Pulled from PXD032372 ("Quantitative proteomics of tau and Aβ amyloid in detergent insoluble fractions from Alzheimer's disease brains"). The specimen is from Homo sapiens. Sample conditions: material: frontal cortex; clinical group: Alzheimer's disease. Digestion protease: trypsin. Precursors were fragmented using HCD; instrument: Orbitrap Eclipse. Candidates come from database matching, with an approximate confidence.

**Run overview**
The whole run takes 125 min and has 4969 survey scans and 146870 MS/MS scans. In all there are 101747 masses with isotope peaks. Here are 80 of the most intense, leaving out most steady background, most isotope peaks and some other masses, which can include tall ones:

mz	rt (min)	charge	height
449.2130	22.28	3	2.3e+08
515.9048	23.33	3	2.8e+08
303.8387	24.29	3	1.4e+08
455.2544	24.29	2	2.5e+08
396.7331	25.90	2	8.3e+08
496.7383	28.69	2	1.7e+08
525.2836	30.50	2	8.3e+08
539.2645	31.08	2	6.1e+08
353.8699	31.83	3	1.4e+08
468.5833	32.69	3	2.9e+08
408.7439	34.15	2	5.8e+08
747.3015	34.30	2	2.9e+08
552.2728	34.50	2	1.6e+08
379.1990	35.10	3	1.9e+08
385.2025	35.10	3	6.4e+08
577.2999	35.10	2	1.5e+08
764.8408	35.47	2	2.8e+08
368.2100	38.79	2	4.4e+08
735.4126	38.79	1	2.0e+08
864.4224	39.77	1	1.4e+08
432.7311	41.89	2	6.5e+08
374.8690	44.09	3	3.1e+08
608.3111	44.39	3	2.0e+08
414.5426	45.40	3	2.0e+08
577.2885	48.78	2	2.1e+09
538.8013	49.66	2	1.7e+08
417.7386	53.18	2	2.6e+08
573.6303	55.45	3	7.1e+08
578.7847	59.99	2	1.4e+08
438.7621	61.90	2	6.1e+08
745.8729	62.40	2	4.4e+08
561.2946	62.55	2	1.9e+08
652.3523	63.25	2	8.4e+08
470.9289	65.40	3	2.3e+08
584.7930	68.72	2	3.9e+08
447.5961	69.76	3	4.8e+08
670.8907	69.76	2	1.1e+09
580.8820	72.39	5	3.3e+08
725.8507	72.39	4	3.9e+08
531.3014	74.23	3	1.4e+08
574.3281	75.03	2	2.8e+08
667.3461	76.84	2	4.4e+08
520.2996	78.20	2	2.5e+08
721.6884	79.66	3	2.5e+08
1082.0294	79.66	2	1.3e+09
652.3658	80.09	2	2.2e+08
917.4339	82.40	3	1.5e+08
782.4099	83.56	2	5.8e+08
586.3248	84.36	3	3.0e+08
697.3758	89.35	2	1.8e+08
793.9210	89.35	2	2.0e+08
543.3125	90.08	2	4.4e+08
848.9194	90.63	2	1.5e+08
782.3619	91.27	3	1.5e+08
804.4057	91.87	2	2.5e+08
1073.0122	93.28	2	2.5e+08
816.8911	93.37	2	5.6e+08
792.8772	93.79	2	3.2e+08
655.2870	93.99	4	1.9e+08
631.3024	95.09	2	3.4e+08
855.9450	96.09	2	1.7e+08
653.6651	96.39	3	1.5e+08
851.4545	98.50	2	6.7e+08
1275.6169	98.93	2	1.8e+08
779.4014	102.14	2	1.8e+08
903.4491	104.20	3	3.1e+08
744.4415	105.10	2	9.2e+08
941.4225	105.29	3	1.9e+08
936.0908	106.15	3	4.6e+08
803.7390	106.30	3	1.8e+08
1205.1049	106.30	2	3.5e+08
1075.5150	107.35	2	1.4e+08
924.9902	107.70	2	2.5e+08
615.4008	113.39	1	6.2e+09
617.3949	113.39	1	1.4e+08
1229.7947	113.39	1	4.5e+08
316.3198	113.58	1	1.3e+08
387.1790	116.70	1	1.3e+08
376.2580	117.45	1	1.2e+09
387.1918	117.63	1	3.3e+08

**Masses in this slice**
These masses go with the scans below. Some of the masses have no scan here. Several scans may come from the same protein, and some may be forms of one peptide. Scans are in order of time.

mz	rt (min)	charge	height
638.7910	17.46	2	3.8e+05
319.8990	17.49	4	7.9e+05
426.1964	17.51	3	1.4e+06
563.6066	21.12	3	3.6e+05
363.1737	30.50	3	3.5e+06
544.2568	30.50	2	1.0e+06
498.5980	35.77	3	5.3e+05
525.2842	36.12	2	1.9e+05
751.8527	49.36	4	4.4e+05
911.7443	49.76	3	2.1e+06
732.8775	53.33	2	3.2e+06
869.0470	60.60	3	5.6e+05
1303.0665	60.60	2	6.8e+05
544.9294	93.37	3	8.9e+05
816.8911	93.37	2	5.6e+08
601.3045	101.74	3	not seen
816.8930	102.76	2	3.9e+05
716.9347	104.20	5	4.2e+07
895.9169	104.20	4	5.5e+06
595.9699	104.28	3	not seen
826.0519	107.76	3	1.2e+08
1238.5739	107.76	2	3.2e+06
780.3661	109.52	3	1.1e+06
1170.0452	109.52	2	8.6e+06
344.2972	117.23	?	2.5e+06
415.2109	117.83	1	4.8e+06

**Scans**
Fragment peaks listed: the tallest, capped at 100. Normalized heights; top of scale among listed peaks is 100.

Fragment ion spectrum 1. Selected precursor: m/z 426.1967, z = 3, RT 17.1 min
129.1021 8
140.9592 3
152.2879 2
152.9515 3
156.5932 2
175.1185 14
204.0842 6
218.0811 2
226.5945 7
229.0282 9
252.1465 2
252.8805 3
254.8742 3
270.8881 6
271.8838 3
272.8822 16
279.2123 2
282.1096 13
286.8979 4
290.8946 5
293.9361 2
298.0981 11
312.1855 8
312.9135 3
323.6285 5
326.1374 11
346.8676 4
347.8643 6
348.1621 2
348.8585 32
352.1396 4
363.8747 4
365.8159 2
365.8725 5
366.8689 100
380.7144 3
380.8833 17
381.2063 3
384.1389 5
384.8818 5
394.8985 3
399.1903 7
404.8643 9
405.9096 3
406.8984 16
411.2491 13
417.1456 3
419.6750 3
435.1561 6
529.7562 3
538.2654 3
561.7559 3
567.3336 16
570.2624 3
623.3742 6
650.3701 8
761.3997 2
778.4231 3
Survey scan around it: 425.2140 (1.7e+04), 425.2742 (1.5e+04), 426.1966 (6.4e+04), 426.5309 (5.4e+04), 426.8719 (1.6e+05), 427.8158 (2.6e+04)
Marked peaks: 175.12 y(1) +R, 156.59 y(2)++ +H, 411.25 y(3) +V, 567.33 y(5) +GV, 570.26 y(9)++, 298.10 b(2) +HC[Carbamidomethyl], 435.16 b(3) +H, 218.08 b(3)++, 282.11 b(4)++ +Q, 384.14 b(6)++ +M[Oxidation]G, 650.37 y(6)-CH4SO, 538.27 y(9)-CH4SO++, 561.76 y(9)-NH3++, 417.15 b(3)-H2O, 404.86 precursor-CH4SO+++
Putative IDs:
* HC[Carbamidomethyl]HQM[Oxidation]GVVHR	0.99

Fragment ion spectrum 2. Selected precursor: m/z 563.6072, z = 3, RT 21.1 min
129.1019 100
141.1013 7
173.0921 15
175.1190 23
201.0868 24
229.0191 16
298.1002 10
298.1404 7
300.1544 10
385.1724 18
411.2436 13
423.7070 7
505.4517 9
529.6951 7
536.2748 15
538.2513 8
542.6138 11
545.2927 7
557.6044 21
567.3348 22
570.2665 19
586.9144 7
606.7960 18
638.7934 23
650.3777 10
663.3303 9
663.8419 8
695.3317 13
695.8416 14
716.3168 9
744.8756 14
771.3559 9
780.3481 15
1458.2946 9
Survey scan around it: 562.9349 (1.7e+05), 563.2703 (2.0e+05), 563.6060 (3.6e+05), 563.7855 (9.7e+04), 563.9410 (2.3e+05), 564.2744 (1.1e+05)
Compared with scan 1, the neutral mass is about 412.23 Da heavier. Shared peaks include that scan's y(1), y(3), y(5) and y(9)++.
Marked peaks: 175.12 y(1) +R, 411.24 y(3) +VH, 567.33 y(5) +GV, 570.27 y(9)++, 638.79 y(10)++ +H, 695.33 y(11)++ +L, 744.88 y(12)++ +V, 201.09 b(2) +EA, 300.15 b(3) +V, 606.80 y(10)-CH4SO++, 663.33 y(11)-CH4SO++, 173.09 a(2), 557.60 precursor-H2O+++
Putative IDs:
* EAVLHC[Carbamidomethyl]HQM[Oxidation]GVVHR	0.95

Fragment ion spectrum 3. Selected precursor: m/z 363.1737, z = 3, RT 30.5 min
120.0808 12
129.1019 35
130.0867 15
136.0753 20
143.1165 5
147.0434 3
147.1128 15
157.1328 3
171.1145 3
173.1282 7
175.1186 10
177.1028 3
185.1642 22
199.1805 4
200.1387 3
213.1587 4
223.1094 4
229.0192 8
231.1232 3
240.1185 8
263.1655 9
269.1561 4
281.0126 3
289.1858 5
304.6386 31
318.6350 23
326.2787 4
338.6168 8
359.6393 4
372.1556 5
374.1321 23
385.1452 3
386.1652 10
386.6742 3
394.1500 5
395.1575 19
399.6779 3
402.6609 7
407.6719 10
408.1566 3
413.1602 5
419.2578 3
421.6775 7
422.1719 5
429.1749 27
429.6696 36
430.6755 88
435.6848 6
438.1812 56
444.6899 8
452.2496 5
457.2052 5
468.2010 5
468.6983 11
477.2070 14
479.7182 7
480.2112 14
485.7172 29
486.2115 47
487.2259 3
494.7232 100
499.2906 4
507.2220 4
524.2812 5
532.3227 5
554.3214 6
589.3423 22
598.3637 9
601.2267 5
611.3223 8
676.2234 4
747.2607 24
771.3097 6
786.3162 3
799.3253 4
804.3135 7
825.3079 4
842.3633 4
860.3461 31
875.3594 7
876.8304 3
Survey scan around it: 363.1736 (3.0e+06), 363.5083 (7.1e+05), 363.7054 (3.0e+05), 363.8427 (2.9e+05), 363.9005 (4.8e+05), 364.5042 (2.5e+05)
Marked peaks: 147.11 y(1) +K, 289.19 y(3) +AA, 452.25 y(4) +Y, 804.31 y(7) +GQE[Cation:Ca], 402.66 y(7)++, 875.36 y(8) +A, 438.18 y(8)++, 494.72 y(9)++ +L, 213.16 b(2) +VL, 799.33 b(7), 129.10 y(1)-H2O, 130.09 y(1)-NH3, 200.14 y(2)-H2O, 601.23 y(5)-H2O, 786.32 y(7)-H2O, 394.15 y(7)-NH3++, 429.17 y(8)-H2O++, 429.67 y(8)-NH3++, 485.72 y(9)-H2O++, 486.21 y(9)-NH3++, 185.16 a(2), 136.08 Y immonium
Putative IDs:
* VLAGQEYAAK plus a calcium ion in place of two protons (+37.947 Da), site not determined	0.90

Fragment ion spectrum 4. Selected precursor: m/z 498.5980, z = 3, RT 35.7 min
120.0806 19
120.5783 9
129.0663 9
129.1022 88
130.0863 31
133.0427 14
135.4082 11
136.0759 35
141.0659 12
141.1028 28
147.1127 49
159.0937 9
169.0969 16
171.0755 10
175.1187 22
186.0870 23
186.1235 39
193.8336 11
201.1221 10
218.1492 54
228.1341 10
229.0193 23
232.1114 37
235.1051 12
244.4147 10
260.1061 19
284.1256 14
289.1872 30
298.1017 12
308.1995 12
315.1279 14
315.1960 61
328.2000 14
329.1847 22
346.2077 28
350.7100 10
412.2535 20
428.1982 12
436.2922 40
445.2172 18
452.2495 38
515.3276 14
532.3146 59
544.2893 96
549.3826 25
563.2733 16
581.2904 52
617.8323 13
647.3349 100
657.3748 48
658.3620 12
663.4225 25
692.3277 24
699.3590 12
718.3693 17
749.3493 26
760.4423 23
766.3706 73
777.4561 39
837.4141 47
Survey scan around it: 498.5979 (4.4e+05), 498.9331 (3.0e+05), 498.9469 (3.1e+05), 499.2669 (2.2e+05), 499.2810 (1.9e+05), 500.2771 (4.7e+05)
Compared with scan 3, the neutral mass is about 406.27 Da heavier. The peaks in common include scan 3's y(1), y(3) and y(4).
Marked peaks: 147.11 y(1) +K, 218.15 y(2) +A, 289.19 y(3) +A, 452.25 y(4) +Y, 581.29 y(5) +E, 766.37 y(7) +GQ, 837.41 y(8) +A, 617.83 y(11)++ +K[Carbamidomethyl]VL, 260.11 b(2) +C[Carbamidomethyl]V, 445.22 b(3) +K[Carbamidomethyl], 544.29 b(4) +V, 657.37 b(5) +L, 329.18 b(5)++, 129.10 y(1)-H2O, 130.09 y(1)-NH3, 201.12 y(2)-NH3, 563.27 y(5)-H2O, 692.33 y(6)-NH3, 749.35 y(7)-NH3, 658.36 y(12)-H2O++, 428.20 b(3)-NH3, 133.04 a(1), 232.11 a(2), 129.07 int. AG, 186.09 int. GQ, 235.11 int. YA, 315.13 int. GQE, 136.08 Y immonium
Putative IDs:
* C[Carbamidomethyl]VK[Carbamidomethyl]VLAGQEYAAK	0.75
* [Carbamidomethyl]-C[Carbamidomethyl]VKVLAGQEYAAK	0.10
The doubt is over which residue is modified.

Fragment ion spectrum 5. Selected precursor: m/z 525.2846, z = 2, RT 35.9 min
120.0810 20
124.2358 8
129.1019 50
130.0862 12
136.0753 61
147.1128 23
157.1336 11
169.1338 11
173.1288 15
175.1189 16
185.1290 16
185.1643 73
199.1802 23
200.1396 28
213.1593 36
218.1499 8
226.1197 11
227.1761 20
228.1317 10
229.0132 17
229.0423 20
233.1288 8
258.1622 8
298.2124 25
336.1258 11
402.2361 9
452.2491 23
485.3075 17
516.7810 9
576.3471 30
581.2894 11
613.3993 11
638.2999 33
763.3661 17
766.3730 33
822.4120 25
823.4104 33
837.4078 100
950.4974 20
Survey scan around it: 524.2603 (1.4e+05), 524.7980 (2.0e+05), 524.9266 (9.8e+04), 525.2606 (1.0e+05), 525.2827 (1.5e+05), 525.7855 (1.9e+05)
Compared with scan 3, the neutral mass is about 37.94 Da lighter. Shared peaks include scan 3's b(2), y(1) and y(4). Shifted by that mass: that scan's y(7) to 766.37, y(8) to 837.41.
Marked peaks: 147.11 y(1) +K, 218.15 y(2) +A, 452.25 y(4) +YA, 581.29 y(5) +E, 766.37 y(7) +GQ, 837.41 y(8) +A, 950.50 y(9) +L, 213.16 b(2) +VL, 129.10 y(1)-H2O, 130.09 y(1)-NH3, 200.14 y(2)-H2O, 185.16 a(2), 157.13 int. LA-CO, 185.13 int. LA, 136.08 Y immonium
Putative IDs:
* VLAGQEYAAK	0.99

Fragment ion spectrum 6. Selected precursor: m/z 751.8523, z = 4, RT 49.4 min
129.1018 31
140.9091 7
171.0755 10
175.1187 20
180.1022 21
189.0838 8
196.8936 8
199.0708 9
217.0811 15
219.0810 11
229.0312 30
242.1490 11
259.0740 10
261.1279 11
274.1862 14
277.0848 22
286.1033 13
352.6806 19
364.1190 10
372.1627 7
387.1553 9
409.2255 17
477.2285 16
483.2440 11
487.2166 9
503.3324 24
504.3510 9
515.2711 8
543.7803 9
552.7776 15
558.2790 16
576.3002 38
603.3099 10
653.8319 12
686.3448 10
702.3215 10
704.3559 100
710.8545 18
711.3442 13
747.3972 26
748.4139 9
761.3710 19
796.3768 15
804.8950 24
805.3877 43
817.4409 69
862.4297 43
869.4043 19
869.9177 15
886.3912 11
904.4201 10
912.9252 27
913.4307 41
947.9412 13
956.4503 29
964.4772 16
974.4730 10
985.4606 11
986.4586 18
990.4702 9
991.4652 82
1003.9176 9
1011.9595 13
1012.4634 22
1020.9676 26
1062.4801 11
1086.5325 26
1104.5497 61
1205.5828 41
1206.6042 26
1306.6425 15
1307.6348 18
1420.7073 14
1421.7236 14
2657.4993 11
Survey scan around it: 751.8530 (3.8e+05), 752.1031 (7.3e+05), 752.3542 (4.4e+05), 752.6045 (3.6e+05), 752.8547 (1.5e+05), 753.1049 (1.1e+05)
Marked peaks: 175.12 y(1) +R, 274.19 y(2) +V, 503.33 y(4) +TK, 747.40 y(6) +ED, 862.43 y(7) +D, 991.47 y(8) +E, 1104.55 y(9) +I, 552.78 y(9)++, 1205.58 y(10) +T, 603.31 y(10)++, 1306.64 y(11) +T, 653.83 y(11)++, 1420.71 y(12) +N, 710.85 y(12)++, 761.37 y(13)++ +T, 804.90 y(14)++ +S, 869.40 y(15)++ +E, 912.93 y(16)++ +S, 956.45 y(17)++ +S, 1020.97 y(18)++ +E, 477.23 b(5), 576.30 b(6) +V, 704.36 b(7) +Q, 352.68 b(7)++, 817.44 b(8) +L, 409.23 b(8)++, 964.48 b(9) +M[Oxidation], 1086.53 y(9)-H2O, 543.78 y(9)-H2O++, 796.38 y(14)-NH3++, 904.42 y(16)-NH3++, 947.94 y(17)-NH3++, 1011.96 y(18)-H2O++, 1012.46 y(18)-NH3++, 558.28 b(6)-H2O, 686.34 b(7)-H2O, 199.07 int. ES-H2O, 217.08 int. ES, 242.15 int. QL, 259.07 int. M[Oxidation]E-H2O, 261.13 int. LM[Oxidation], 277.08 int. M[Oxidation]E, 364.12 int. M[Oxidation]ES, 913.43 y(16)++ isotope, 1307.63 y(11) isotope
Putative IDs:
* KSSSSVQLM[Oxidation]ESSESTNTTIEDEDTKVR	0.99

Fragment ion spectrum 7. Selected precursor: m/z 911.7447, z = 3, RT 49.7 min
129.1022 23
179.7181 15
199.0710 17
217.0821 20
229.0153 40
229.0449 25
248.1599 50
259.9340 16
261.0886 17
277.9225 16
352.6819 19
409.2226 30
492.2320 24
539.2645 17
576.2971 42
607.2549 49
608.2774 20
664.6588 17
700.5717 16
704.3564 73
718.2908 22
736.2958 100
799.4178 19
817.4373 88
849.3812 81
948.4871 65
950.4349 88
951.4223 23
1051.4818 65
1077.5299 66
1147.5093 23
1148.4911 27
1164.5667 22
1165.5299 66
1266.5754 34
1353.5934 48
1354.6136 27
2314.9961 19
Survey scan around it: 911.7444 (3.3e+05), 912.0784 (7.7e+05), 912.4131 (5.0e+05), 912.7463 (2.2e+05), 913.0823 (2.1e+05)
Relative to scan 6, this peptide measures about 271.17 Da lighter. Shared peaks include that scan's b(6), b(7), b(7)++, b(8) and b(8)++.
Marked peaks: 248.16 y(2) +TK, 492.23 y(4) +ED, 607.25 y(5) +D, 736.30 y(6) +E, 849.38 y(7) +I, 950.43 y(8) +T, 1051.48 y(9) +T, 1165.53 y(10) +N, 1266.58 y(11) +T, 1353.59 y(12) +S, 576.30 b(6), 704.36 b(7) +Q, 352.68 b(7)++, 817.44 b(8) +L, 409.22 b(8)++, 948.49 b(9) +M, 1077.53 b(10) +E, 539.26 b(10)++, 1164.57 b(11) +S, 129.10 y(1)-H2O, 718.29 y(6)-H2O, 1148.49 y(10)-NH3, 799.42 b(8)-H2O, 1147.51 b(11)-NH3, 199.07 int. ES-H2O, 217.08 int. ES, 261.09 int. ME
Putative IDs:
* KSSSSVQLMESSESTNTTIEDEDTK	0.99

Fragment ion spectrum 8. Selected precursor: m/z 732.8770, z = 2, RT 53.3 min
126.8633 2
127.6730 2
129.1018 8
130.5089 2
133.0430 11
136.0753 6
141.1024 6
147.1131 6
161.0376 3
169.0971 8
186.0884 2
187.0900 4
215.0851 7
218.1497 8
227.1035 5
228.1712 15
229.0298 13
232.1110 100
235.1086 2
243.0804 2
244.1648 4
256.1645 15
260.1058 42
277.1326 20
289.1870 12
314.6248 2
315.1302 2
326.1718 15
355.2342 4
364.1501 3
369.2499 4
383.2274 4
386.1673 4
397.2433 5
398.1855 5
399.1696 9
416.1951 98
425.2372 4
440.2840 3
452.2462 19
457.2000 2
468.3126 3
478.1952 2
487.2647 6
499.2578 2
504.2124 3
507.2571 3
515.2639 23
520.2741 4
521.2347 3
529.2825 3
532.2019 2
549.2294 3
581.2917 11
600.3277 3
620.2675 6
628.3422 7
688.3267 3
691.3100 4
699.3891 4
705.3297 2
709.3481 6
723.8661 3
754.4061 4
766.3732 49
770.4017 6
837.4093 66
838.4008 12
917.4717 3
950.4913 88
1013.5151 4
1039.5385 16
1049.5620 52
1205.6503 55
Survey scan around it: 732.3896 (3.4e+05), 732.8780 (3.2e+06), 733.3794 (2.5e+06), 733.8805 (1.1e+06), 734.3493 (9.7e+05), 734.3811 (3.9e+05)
Compared with scan 5, this peptide measures about 415.18 Da heavier. Shared peaks include that scan's y(1), y(2), y(4), y(5), y(7), y(8) and y(9). Moved by the same mass: that scan's b(2) to 628.34 (b(5) here).
Marked peaks: 147.11 y(1) +K, 218.15 y(2) +A, 289.19 y(3) +A, 452.25 y(4) +Y, 581.29 y(5) +E, 709.35 y(6) +Q, 766.37 y(7) +G, 837.41 y(8) +A, 950.49 y(9) +L, 1049.56 y(10) +V, 1205.65 y(11) +K[Formyl], 260.11 b(2) +C[Carbamidomethyl]V, 416.20 b(3) +K[Formyl], 515.26 b(4) +V, 628.34 b(5) +L, 699.39 b(6) +A, 1013.52 b(9) +GQE, 507.26 b(9)++, 129.10 y(1)-H2O, 398.19 b(3)-H2O, 399.17 b(3)-NH3, 133.04 a(1), 232.11 a(2), 723.87 precursor-H2O++, 186.09 int. GQ, 228.17 int. VK[Formyl]-CO, 235.11 int. YA, 256.16 int. VK[Formyl], 315.13 int. GQE, 355.23 int. VK[Formyl]V, 364.15 int. EYA, 369.25 int. K[Formyl]VL, 386.17 int. AGQE, 440.28 int. K[Formyl]VLA, 478.20 int. GQEY, 136.08 Y immonium
Putative IDs:
* C[Carbamidomethyl]VK[Formyl]VLAGQEYAAK	0.90

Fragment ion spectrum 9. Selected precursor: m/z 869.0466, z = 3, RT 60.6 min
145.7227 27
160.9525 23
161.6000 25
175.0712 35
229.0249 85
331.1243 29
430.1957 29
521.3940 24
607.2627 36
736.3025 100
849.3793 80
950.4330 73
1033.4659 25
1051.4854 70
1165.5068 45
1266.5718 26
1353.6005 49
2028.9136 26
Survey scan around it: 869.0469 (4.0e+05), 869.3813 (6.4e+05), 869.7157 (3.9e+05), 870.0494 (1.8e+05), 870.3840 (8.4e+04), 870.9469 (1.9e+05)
Against scan 7, this peptide measures about 128.09 Da lighter. Shared peaks include scan 7's y(5), y(6), y(7), y(8), y(9), y(10), y(11) and y(12).
Marked peaks: 607.26 y(5), 736.30 y(6) +E, 849.38 y(7) +I, 950.43 y(8) +T, 1051.49 y(9) +T, 1165.51 y(10) +N, 1266.57 y(11) +T, 1353.60 y(12) +S, 175.07 b(2) +SS, 1033.47 y(9)-H2O, 331.12 b(4)-H2O, 430.20 b(5)-H2O
Putative IDs:
* SSSSVQLMESSESTNTTIEDEDTK	0.90

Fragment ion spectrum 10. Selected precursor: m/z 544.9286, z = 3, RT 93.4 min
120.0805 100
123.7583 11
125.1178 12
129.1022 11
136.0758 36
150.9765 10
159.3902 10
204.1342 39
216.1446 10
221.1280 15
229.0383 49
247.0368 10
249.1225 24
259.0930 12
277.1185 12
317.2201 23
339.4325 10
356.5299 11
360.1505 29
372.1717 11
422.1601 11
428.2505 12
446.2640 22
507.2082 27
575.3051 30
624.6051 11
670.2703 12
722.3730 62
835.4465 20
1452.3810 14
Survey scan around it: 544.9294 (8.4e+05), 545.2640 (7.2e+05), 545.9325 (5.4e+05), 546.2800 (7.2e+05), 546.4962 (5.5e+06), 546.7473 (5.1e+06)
Marked peaks: 204.13 y(2) +GK, 317.22 y(3) +L, 446.26 y(4) +E, 575.31 y(5) +E, 722.37 y(6) +F, 835.45 y(7) +L, 249.12 b(2) +FT, 507.21 b(4) +EE, 670.27 b(5) +Y, 129.10 y(1)-H2O, 428.25 y(4)-H2O, 360.15 b(3)-H2O, 221.13 a(2), 259.09 int. EE, 277.12 int. FE, 120.08 F immonium, 136.08 Y immonium
Putative IDs:
* FTEEYQLFEELGK	0.99

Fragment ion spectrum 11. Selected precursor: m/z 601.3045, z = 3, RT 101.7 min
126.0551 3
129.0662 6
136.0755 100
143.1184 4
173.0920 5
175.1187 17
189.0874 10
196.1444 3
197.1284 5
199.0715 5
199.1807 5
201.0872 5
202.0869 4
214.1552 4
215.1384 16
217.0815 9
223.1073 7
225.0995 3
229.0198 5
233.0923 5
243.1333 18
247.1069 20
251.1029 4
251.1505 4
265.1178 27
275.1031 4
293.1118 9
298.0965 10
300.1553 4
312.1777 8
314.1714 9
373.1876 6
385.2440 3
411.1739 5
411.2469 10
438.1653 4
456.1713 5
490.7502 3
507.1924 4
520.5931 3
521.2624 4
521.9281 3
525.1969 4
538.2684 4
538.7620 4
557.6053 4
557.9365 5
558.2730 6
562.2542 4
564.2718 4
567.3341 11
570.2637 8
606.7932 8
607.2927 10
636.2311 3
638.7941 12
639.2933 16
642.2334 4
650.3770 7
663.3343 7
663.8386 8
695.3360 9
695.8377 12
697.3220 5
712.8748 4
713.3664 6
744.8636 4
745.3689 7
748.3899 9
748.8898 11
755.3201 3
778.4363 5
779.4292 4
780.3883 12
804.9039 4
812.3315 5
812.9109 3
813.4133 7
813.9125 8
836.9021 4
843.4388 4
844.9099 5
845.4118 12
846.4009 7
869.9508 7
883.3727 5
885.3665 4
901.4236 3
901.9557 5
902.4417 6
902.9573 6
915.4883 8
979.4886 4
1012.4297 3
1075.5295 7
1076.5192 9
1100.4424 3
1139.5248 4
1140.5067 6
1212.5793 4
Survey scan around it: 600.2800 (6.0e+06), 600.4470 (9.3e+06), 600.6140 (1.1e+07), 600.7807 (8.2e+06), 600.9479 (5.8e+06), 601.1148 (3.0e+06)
Relative to scan 2, the neutral mass is about 113.09 Da heavier. Recurring here: that scan's y(1), y(3), y(5), y(9)++, y(10)++, y(11)++ and y(12)++. Shifted by that mass: that scan's b(2) to 314.17 (b(3) here).
Marked peaks: 175.12 y(1) +R, 312.18 y(2) +H, 411.25 y(3) +V, 567.33 y(5) +GV, 979.49 y(8) +HQM[Oxidation], 1139.52 y(9) +C[Carbamidomethyl], 570.26 y(9)++, 638.79 y(10)++ +H, 695.34 y(11)++ +L, 744.86 y(12)++ +V, 780.39 y(13)++ +A, 520.59 y(13)+++, 844.91 y(14)++ +E, 243.13 b(2) +LE, 314.17 b(3) +A, 650.38 y(6)-CH4SO, 778.44 y(7)-CH4SO, 915.49 y(8)-CH4SO, 538.27 y(9)-CH4SO++, 1212.58 y(10)-CH4SO, 606.79 y(10)-CH4SO++, 663.33 y(11)-CH4SO++, 712.87 y(12)-CH4SO++, 748.39 y(13)-CH4SO++, 812.91 y(14)-CH4SO++, 215.14 a(2), 607.29 y(10)-CH4SO++ isotope, 639.29 y(10)++ isotope, 663.84 y(11)-CH4SO++ isotope, 695.84 y(11)++ isotope, 745.37 y(12)++ isotope, 748.89 y(13)-CH4SO++ isotope
Putative IDs:
* LEAVLHC[Carbamidomethyl]HQM[Oxidation]GVVHR	0.98

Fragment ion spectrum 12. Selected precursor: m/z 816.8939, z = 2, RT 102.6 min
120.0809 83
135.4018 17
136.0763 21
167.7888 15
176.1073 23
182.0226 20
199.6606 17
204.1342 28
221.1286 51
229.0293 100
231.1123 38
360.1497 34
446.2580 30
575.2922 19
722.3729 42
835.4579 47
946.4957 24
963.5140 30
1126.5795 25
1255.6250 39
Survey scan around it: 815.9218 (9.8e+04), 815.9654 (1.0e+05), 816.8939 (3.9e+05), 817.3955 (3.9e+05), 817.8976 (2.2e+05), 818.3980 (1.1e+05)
Same neutral mass as scan 10, at another charge, but 9 min later. Shared peaks include that scan's y(2), y(4), y(6) and y(7).
Marked peaks: 204.13 y(2) +GK, 446.26 y(4) +EL, 722.37 y(6) +FE, 835.46 y(7) +L, 963.51 y(8) +Q, 1126.58 y(9) +Y, 1255.63 y(10) +E, 946.50 y(8)-NH3, 231.11 b(2)-H2O, 221.13 a(2), 120.08 F immonium, 136.08 Y immonium
Putative IDs:
* FTEEYQLFEELGK	0.99

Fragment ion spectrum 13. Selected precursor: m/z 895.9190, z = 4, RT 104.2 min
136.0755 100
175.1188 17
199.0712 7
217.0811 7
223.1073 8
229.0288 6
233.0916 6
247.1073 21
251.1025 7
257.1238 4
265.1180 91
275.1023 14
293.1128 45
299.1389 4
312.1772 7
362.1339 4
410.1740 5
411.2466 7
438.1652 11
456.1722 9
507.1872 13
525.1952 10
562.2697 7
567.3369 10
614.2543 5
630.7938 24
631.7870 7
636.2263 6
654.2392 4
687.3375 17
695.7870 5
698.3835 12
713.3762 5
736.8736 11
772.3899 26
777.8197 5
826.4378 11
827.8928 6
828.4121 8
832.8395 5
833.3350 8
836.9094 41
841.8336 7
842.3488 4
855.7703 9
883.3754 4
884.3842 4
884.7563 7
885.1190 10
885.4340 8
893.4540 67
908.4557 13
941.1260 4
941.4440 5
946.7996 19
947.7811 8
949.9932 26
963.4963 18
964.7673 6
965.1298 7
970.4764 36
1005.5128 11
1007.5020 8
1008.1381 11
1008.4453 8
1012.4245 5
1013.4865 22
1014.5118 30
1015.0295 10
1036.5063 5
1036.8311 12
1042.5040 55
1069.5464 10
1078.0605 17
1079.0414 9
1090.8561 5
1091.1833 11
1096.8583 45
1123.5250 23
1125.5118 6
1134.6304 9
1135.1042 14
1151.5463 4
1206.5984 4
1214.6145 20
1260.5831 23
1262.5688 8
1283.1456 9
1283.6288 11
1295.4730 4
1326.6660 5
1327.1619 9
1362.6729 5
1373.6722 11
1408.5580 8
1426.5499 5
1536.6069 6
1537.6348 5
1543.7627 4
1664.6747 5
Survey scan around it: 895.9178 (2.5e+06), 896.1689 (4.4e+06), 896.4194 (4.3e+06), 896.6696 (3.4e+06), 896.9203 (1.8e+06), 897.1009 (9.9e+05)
Compared with scan 11, this peptide measures about 1778.76 Da heavier. Recurring here: scan 11's y(1), y(2), y(3) and y(5).
Marked peaks: 175.12 y(1) +R, 312.18 y(2) +H, 411.25 y(3) +V, 567.34 y(5) +GV, 698.38 y(6) +M, 826.44 y(7) +Q, 963.50 y(8) +H, 1123.53 y(9) +C[Carbamidomethyl], 562.27 y(9)++, 1260.58 y(10) +H, 630.79 y(10)++, 1373.67 y(11) +L, 687.34 y(11)++, 736.87 y(12)++ +V, 1543.76 y(13) +A, 772.39 y(13)++, 836.91 y(14)++ +E, 893.45 y(15)++ +L, 949.99 y(16)++ +I, 1078.06 y(18)++ +QQ, 1214.61 y(20)++ +C[Carbamidomethyl]I, 1283.15 y(21)++ +H, 855.77 y(21)+++, 1326.67 y(22)++ +S, 908.46 y(23)+++ +A, 946.80 y(24)+++ +D, 970.48 y(25)+++ +A, 1013.49 y(26)+++ +E, 1042.50 y(27)+++ +S, 1096.86 y(28)+++ +Y, 293.11 b(2) +EY, 456.17 b(3) +Y, 1426.55 b(12), 777.82 b(13)++ +Q, 841.83 b(14)++ +Q, 827.89 y(14)-H2O++, 828.41 y(14)-NH3++, 1005.51 y(17)-NH3++, 1069.55 y(18)-NH3++, 275.10 b(2)-H2O, 438.17 b(3)-H2O, 525.20 b(4)-H2O, 654.24 b(5)-H2O, 1295.47 b(11)-H2O, 1408.56 b(12)-H2O, 1536.61 b(13)-H2O, 1664.67 b(14)-H2O, 832.84 b(14)-H2O++, 833.34 b(14)-NH3++, 265.12 a(2), 199.07 int. SE-H2O, 217.08 int. SE, 223.11 int. YS-CO, 233.09 int. YS-H2O, 251.10 int. YS, 257.12 int. QQ, 136.08 Y immonium, 1327.16 y(22)++ isotope
Putative IDs:
* EYYSEADASHC[Carbamidomethyl]IQQILEAVLHC[Carbamidomethyl]HQMGVVHR	0.99

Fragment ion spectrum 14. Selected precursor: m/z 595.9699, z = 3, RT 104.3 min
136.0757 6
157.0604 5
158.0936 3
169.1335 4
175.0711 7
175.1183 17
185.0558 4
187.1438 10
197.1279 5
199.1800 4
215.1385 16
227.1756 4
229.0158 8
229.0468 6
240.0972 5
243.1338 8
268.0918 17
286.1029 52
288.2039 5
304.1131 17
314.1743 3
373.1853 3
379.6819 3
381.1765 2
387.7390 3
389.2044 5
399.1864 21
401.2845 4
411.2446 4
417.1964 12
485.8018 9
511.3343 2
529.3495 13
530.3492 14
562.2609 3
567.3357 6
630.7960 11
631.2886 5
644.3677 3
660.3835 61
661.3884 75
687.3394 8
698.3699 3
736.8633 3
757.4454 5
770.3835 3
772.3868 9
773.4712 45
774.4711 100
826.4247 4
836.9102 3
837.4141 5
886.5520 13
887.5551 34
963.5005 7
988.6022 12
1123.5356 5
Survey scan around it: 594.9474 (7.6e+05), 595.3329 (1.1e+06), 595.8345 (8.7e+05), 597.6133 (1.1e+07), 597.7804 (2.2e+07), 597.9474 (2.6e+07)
Relative to scan 11, the neutral mass is about 16.00 Da lighter. Shared peaks include scan 11's b(2), b(3), y(1), y(3) and y(5). Shifted by that mass, divided by the ion's charge: that scan's y(8) to 963.50, y(9) to 1123.54, y(9)++ to 562.26, y(10)++ to 630.80, y(11)++ to 687.34.
Marked peaks: 175.12 y(1) +R, 411.24 y(3) +VH, 567.34 y(5) +GV, 698.37 y(6) +M, 826.42 y(7) +Q, 963.50 y(8) +H, 1123.54 y(9) +C[Carbamidomethyl], 562.26 y(9)++, 630.80 y(10)++ +H, 687.34 y(11)++ +L, 736.86 y(12)++ +V, 772.39 y(13)++ +A, 836.91 y(14)++ +E, 243.13 b(2) +LE, 314.17 b(3) +A, 158.09 y(1)-NH3, 215.14 a(2), 837.41 y(14)++ isotope
Putative IDs:
* LEAVLHC[Carbamidomethyl]HQMGVVHR	0.99

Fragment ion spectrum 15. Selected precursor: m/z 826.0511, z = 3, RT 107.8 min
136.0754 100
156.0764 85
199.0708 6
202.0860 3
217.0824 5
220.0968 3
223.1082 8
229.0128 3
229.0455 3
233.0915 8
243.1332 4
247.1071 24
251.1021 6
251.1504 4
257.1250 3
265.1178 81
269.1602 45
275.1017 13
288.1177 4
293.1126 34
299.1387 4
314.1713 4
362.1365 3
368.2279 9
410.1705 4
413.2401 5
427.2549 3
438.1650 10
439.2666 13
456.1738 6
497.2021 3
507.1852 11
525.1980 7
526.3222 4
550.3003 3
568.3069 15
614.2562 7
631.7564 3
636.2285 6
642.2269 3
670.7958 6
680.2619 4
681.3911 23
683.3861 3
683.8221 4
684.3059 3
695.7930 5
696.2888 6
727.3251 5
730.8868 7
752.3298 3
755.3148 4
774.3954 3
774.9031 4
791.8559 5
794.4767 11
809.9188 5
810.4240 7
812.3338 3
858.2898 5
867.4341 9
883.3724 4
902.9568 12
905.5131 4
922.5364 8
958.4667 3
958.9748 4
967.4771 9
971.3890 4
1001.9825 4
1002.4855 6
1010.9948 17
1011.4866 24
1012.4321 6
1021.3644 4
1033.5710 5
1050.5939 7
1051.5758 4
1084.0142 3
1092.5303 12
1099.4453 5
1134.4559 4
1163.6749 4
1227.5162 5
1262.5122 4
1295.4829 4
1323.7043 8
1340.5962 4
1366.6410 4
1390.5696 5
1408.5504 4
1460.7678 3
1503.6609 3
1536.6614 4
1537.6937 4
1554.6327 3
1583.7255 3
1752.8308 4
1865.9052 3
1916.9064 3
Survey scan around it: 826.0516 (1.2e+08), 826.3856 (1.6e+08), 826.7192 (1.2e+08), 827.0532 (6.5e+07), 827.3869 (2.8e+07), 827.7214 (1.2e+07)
Against scan 13, this peptide measures about 1104.52 Da lighter. Recurring here: scan 13's b(2) and b(3). Moved by the same mass, divided by the ion's charge: that scan's y(11) to 269.16 (y(2) here), y(21)++ to 730.89 (y(12)++ here), y(22)++ to 774.40 (y(13)++ here).
Marked peaks: 156.08 y(1) +H, 269.16 y(2) +L, 368.23 y(3) +V, 439.27 y(4) +A, 568.31 y(5) +E, 681.39 y(6) +L, 794.48 y(7) +I, 922.54 y(8) +Q, 1050.59 y(9) +Q, 1163.67 y(10) +I, 1323.70 y(11) +C[Carbamidomethyl], 1460.77 y(12) +H, 730.89 y(12)++, 774.40 y(13)++ +S, 809.92 y(14)++ +A, 867.43 y(15)++ +D, 902.96 y(16)++ +A, 967.48 y(17)++ +E, 1010.99 y(18)++ +S, 1092.53 y(19)++ +Y, 293.11 b(2) +EY, 456.17 b(3) +Y, 1554.63 b(13), 251.15 y(2)-H2O, 550.30 y(5)-H2O, 905.51 y(8)-NH3, 1033.57 y(9)-NH3, 1916.91 y(17)-NH3, 958.47 y(17)-H2O++, 1001.98 y(18)-H2O++, 1002.49 y(18)-NH3++, 1084.01 y(19)-NH3++, 275.10 b(2)-H2O, 438.17 b(3)-H2O, 525.20 b(4)-H2O, 1408.55 b(12)-H2O, 265.12 a(2), 199.07 int. SE-H2O, 217.08 int. SE, 223.11 int. YS-CO, 233.09 int. YS-H2O, 243.13 int. LE, 251.10 int. YS, 257.13 int. QQ, 288.12 int. SEA, 314.17 int. LEA, 413.24 int. LEAV, 427.25 int. ILEA, 136.08 Y immonium, 774.90 y(13)++ isotope, 810.42 y(14)++ isotope, 958.97 y(17)-H2O++ isotope
Putative IDs:
* EYYSEADASHC[Carbamidomethyl]IQQILEAVLH	0.99

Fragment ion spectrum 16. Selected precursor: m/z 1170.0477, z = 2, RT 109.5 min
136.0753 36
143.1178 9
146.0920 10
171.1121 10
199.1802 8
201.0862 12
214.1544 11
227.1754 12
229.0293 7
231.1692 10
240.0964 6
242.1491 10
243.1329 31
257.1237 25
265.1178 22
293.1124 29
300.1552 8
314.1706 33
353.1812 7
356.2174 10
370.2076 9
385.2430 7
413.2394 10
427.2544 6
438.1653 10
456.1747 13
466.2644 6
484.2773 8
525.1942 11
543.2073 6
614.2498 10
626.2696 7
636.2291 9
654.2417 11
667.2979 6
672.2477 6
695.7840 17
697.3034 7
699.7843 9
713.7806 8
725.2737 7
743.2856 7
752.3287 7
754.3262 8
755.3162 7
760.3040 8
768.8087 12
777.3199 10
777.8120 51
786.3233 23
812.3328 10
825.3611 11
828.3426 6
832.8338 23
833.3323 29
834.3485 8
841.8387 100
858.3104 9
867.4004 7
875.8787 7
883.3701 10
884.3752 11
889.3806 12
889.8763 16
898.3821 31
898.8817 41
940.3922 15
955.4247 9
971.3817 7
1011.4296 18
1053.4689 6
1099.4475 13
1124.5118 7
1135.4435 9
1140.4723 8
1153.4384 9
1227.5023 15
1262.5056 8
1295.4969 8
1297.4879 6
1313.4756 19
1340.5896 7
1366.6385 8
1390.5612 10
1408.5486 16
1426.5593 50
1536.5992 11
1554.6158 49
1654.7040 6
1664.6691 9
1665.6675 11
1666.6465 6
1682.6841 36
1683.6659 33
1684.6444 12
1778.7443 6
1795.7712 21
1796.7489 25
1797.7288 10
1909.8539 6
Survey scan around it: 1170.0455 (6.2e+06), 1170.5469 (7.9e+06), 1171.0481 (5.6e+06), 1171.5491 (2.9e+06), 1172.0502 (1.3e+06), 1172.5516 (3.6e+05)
Against scan 15, the neutral mass is about 137.05 Da lighter. The peaks in common include scan 15's b(2), b(3) and b(13).
Marked peaks: 231.17 y(2) +VL, 293.11 b(2) +EY, 456.17 b(3) +Y, 543.21 b(4) +S, 672.25 b(5) +E, 743.29 b(6) +A, 858.31 b(7) +D, 1153.44 b(10) +ASH, 1313.48 b(11) +C[Carbamidomethyl], 1426.56 b(12) +I, 713.78 b(12)++, 1554.62 b(13) +Q, 777.81 b(13)++, 1682.68 b(14) +Q, 841.84 b(14)++, 1795.77 b(15) +I, 898.38 b(15)++, 413.24 y(4)-H2O, 438.17 b(3)-H2O, 525.19 b(4)-H2O, 654.24 b(5)-H2O, 725.27 b(6)-H2O, 1135.44 b(10)-H2O, 1408.55 b(12)-H2O, 1536.60 b(13)-H2O, 768.81 b(13)-H2O++, 1664.67 b(14)-H2O, 832.83 b(14)-H2O++, 833.33 b(14)-NH3++, 1778.74 b(15)-NH3, 889.38 b(15)-H2O++, 889.88 b(15)-NH3++, 265.12 a(2), 143.12 int. AV-CO, 171.11 int. AV, 199.18 int. IL-CO, 201.09 int. EA, 214.15 int. IQ-CO, 227.18 int. IL, 242.15 int. IQ, 243.13 int. LE, 257.12 int. QQ, 300.16 int. EAV, 314.17 int. LEA, 356.22 int. ILE, 370.21 int. IQQ, 427.25 int. ILEA, 484.28 int. QILE, 136.08 Y immonium, 898.88 b(15)++ isotope, 1665.67 b(14)-H2O isotope
Putative IDs:
* EYYSEADASHC[Carbamidomethyl]IQQILEAVL	0.99

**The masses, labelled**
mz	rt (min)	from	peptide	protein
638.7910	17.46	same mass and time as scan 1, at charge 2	HC[Carbamidomethyl]HQM[Oxidation]GVVHR	CAMK2A (or a close relative)
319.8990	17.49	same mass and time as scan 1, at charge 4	HC[Carbamidomethyl]HQM[Oxidation]GVVHR	CAMK2A (or a close relative)
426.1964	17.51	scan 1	HC[Carbamidomethyl]HQM[Oxidation]GVVHR	CAMK2A (or a close relative)
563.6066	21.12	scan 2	EAVLHC[Carbamidomethyl]HQM[Oxidation]GVVHR	CAMK2A (or a close relative)
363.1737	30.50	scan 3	VLAGQEYAAK with a calcium ion in place of two protons (+37.947 Da) (unlocalised)	CAMK2A
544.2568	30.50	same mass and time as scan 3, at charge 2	VLAGQEYAAK and a calcium ion in place of two protons (+37.947 Da), position not fixed by the fragments	CAMK2A
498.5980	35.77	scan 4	C[Carbamidomethyl]VK[Carbamidomethyl]VLAGQEYAAK (site uncertain)	CAMK2A
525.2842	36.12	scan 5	VLAGQEYAAK	CAMK2A
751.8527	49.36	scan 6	KSSSSVQLM[Oxidation]ESSESTNTTIEDEDTKVR	a variant or close relative of CAMK2A
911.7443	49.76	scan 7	KSSSSVQLMESSESTNTTIEDEDTK	a variant or close relative of CAMK2A
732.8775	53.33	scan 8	C[Carbamidomethyl]VK[Formyl]VLAGQEYAAK	CAMK2A
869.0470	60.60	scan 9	SSSSVQLMESSESTNTTIEDEDTK	a variant or close relative of CAMK2A
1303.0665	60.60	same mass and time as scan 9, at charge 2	SSSSVQLMESSESTNTTIEDEDTK	a variant or close relative of CAMK2A
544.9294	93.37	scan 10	FTEEYQLFEELGK	CAMK2A
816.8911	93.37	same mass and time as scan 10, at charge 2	FTEEYQLFEELGK	CAMK2A
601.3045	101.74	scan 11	LEAVLHC[Carbamidomethyl]HQM[Oxidation]GVVHR	CAMK2A (or a close relative)
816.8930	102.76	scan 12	FTEEYQLFEELGK	CAMK2A
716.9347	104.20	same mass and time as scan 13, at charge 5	EYYSEADASHC[Carbamidomethyl]IQQILEAVLHC[Carbamidomethyl]HQMGVVHR	CAMK2A (or a close relative)
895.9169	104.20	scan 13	EYYSEADASHC[Carbamidomethyl]IQQILEAVLHC[Carbamidomethyl]HQMGVVHR	CAMK2A (or a close relative)
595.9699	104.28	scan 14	LEAVLHC[Carbamidomethyl]HQMGVVHR	CAMK2A (or a close relative)
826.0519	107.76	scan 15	EYYSEADASHC[Carbamidomethyl]IQQILEAVLH	CAMK2A (or a close relative)
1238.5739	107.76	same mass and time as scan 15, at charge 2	EYYSEADASHC[Carbamidomethyl]IQQILEAVLH	CAMK2A (or a close relative)
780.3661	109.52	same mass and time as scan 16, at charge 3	EYYSEADASHC[Carbamidomethyl]IQQILEAVL	CAMK2A (or a close relative)
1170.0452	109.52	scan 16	EYYSEADASHC[Carbamidomethyl]IQQILEAVL	CAMK2A (or a close relative)
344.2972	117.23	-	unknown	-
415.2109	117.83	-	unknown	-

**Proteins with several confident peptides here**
- Scans 1, 2, 3, 4, 5, 6, 7, 8, 9, 10, 11, 12, 13, 14, 15 and 16: 12 peptides of Calcium/calmodulin-dependent protein kinase type II subunit alpha (CAMK2A, Q9UQM7) or of its close relatives.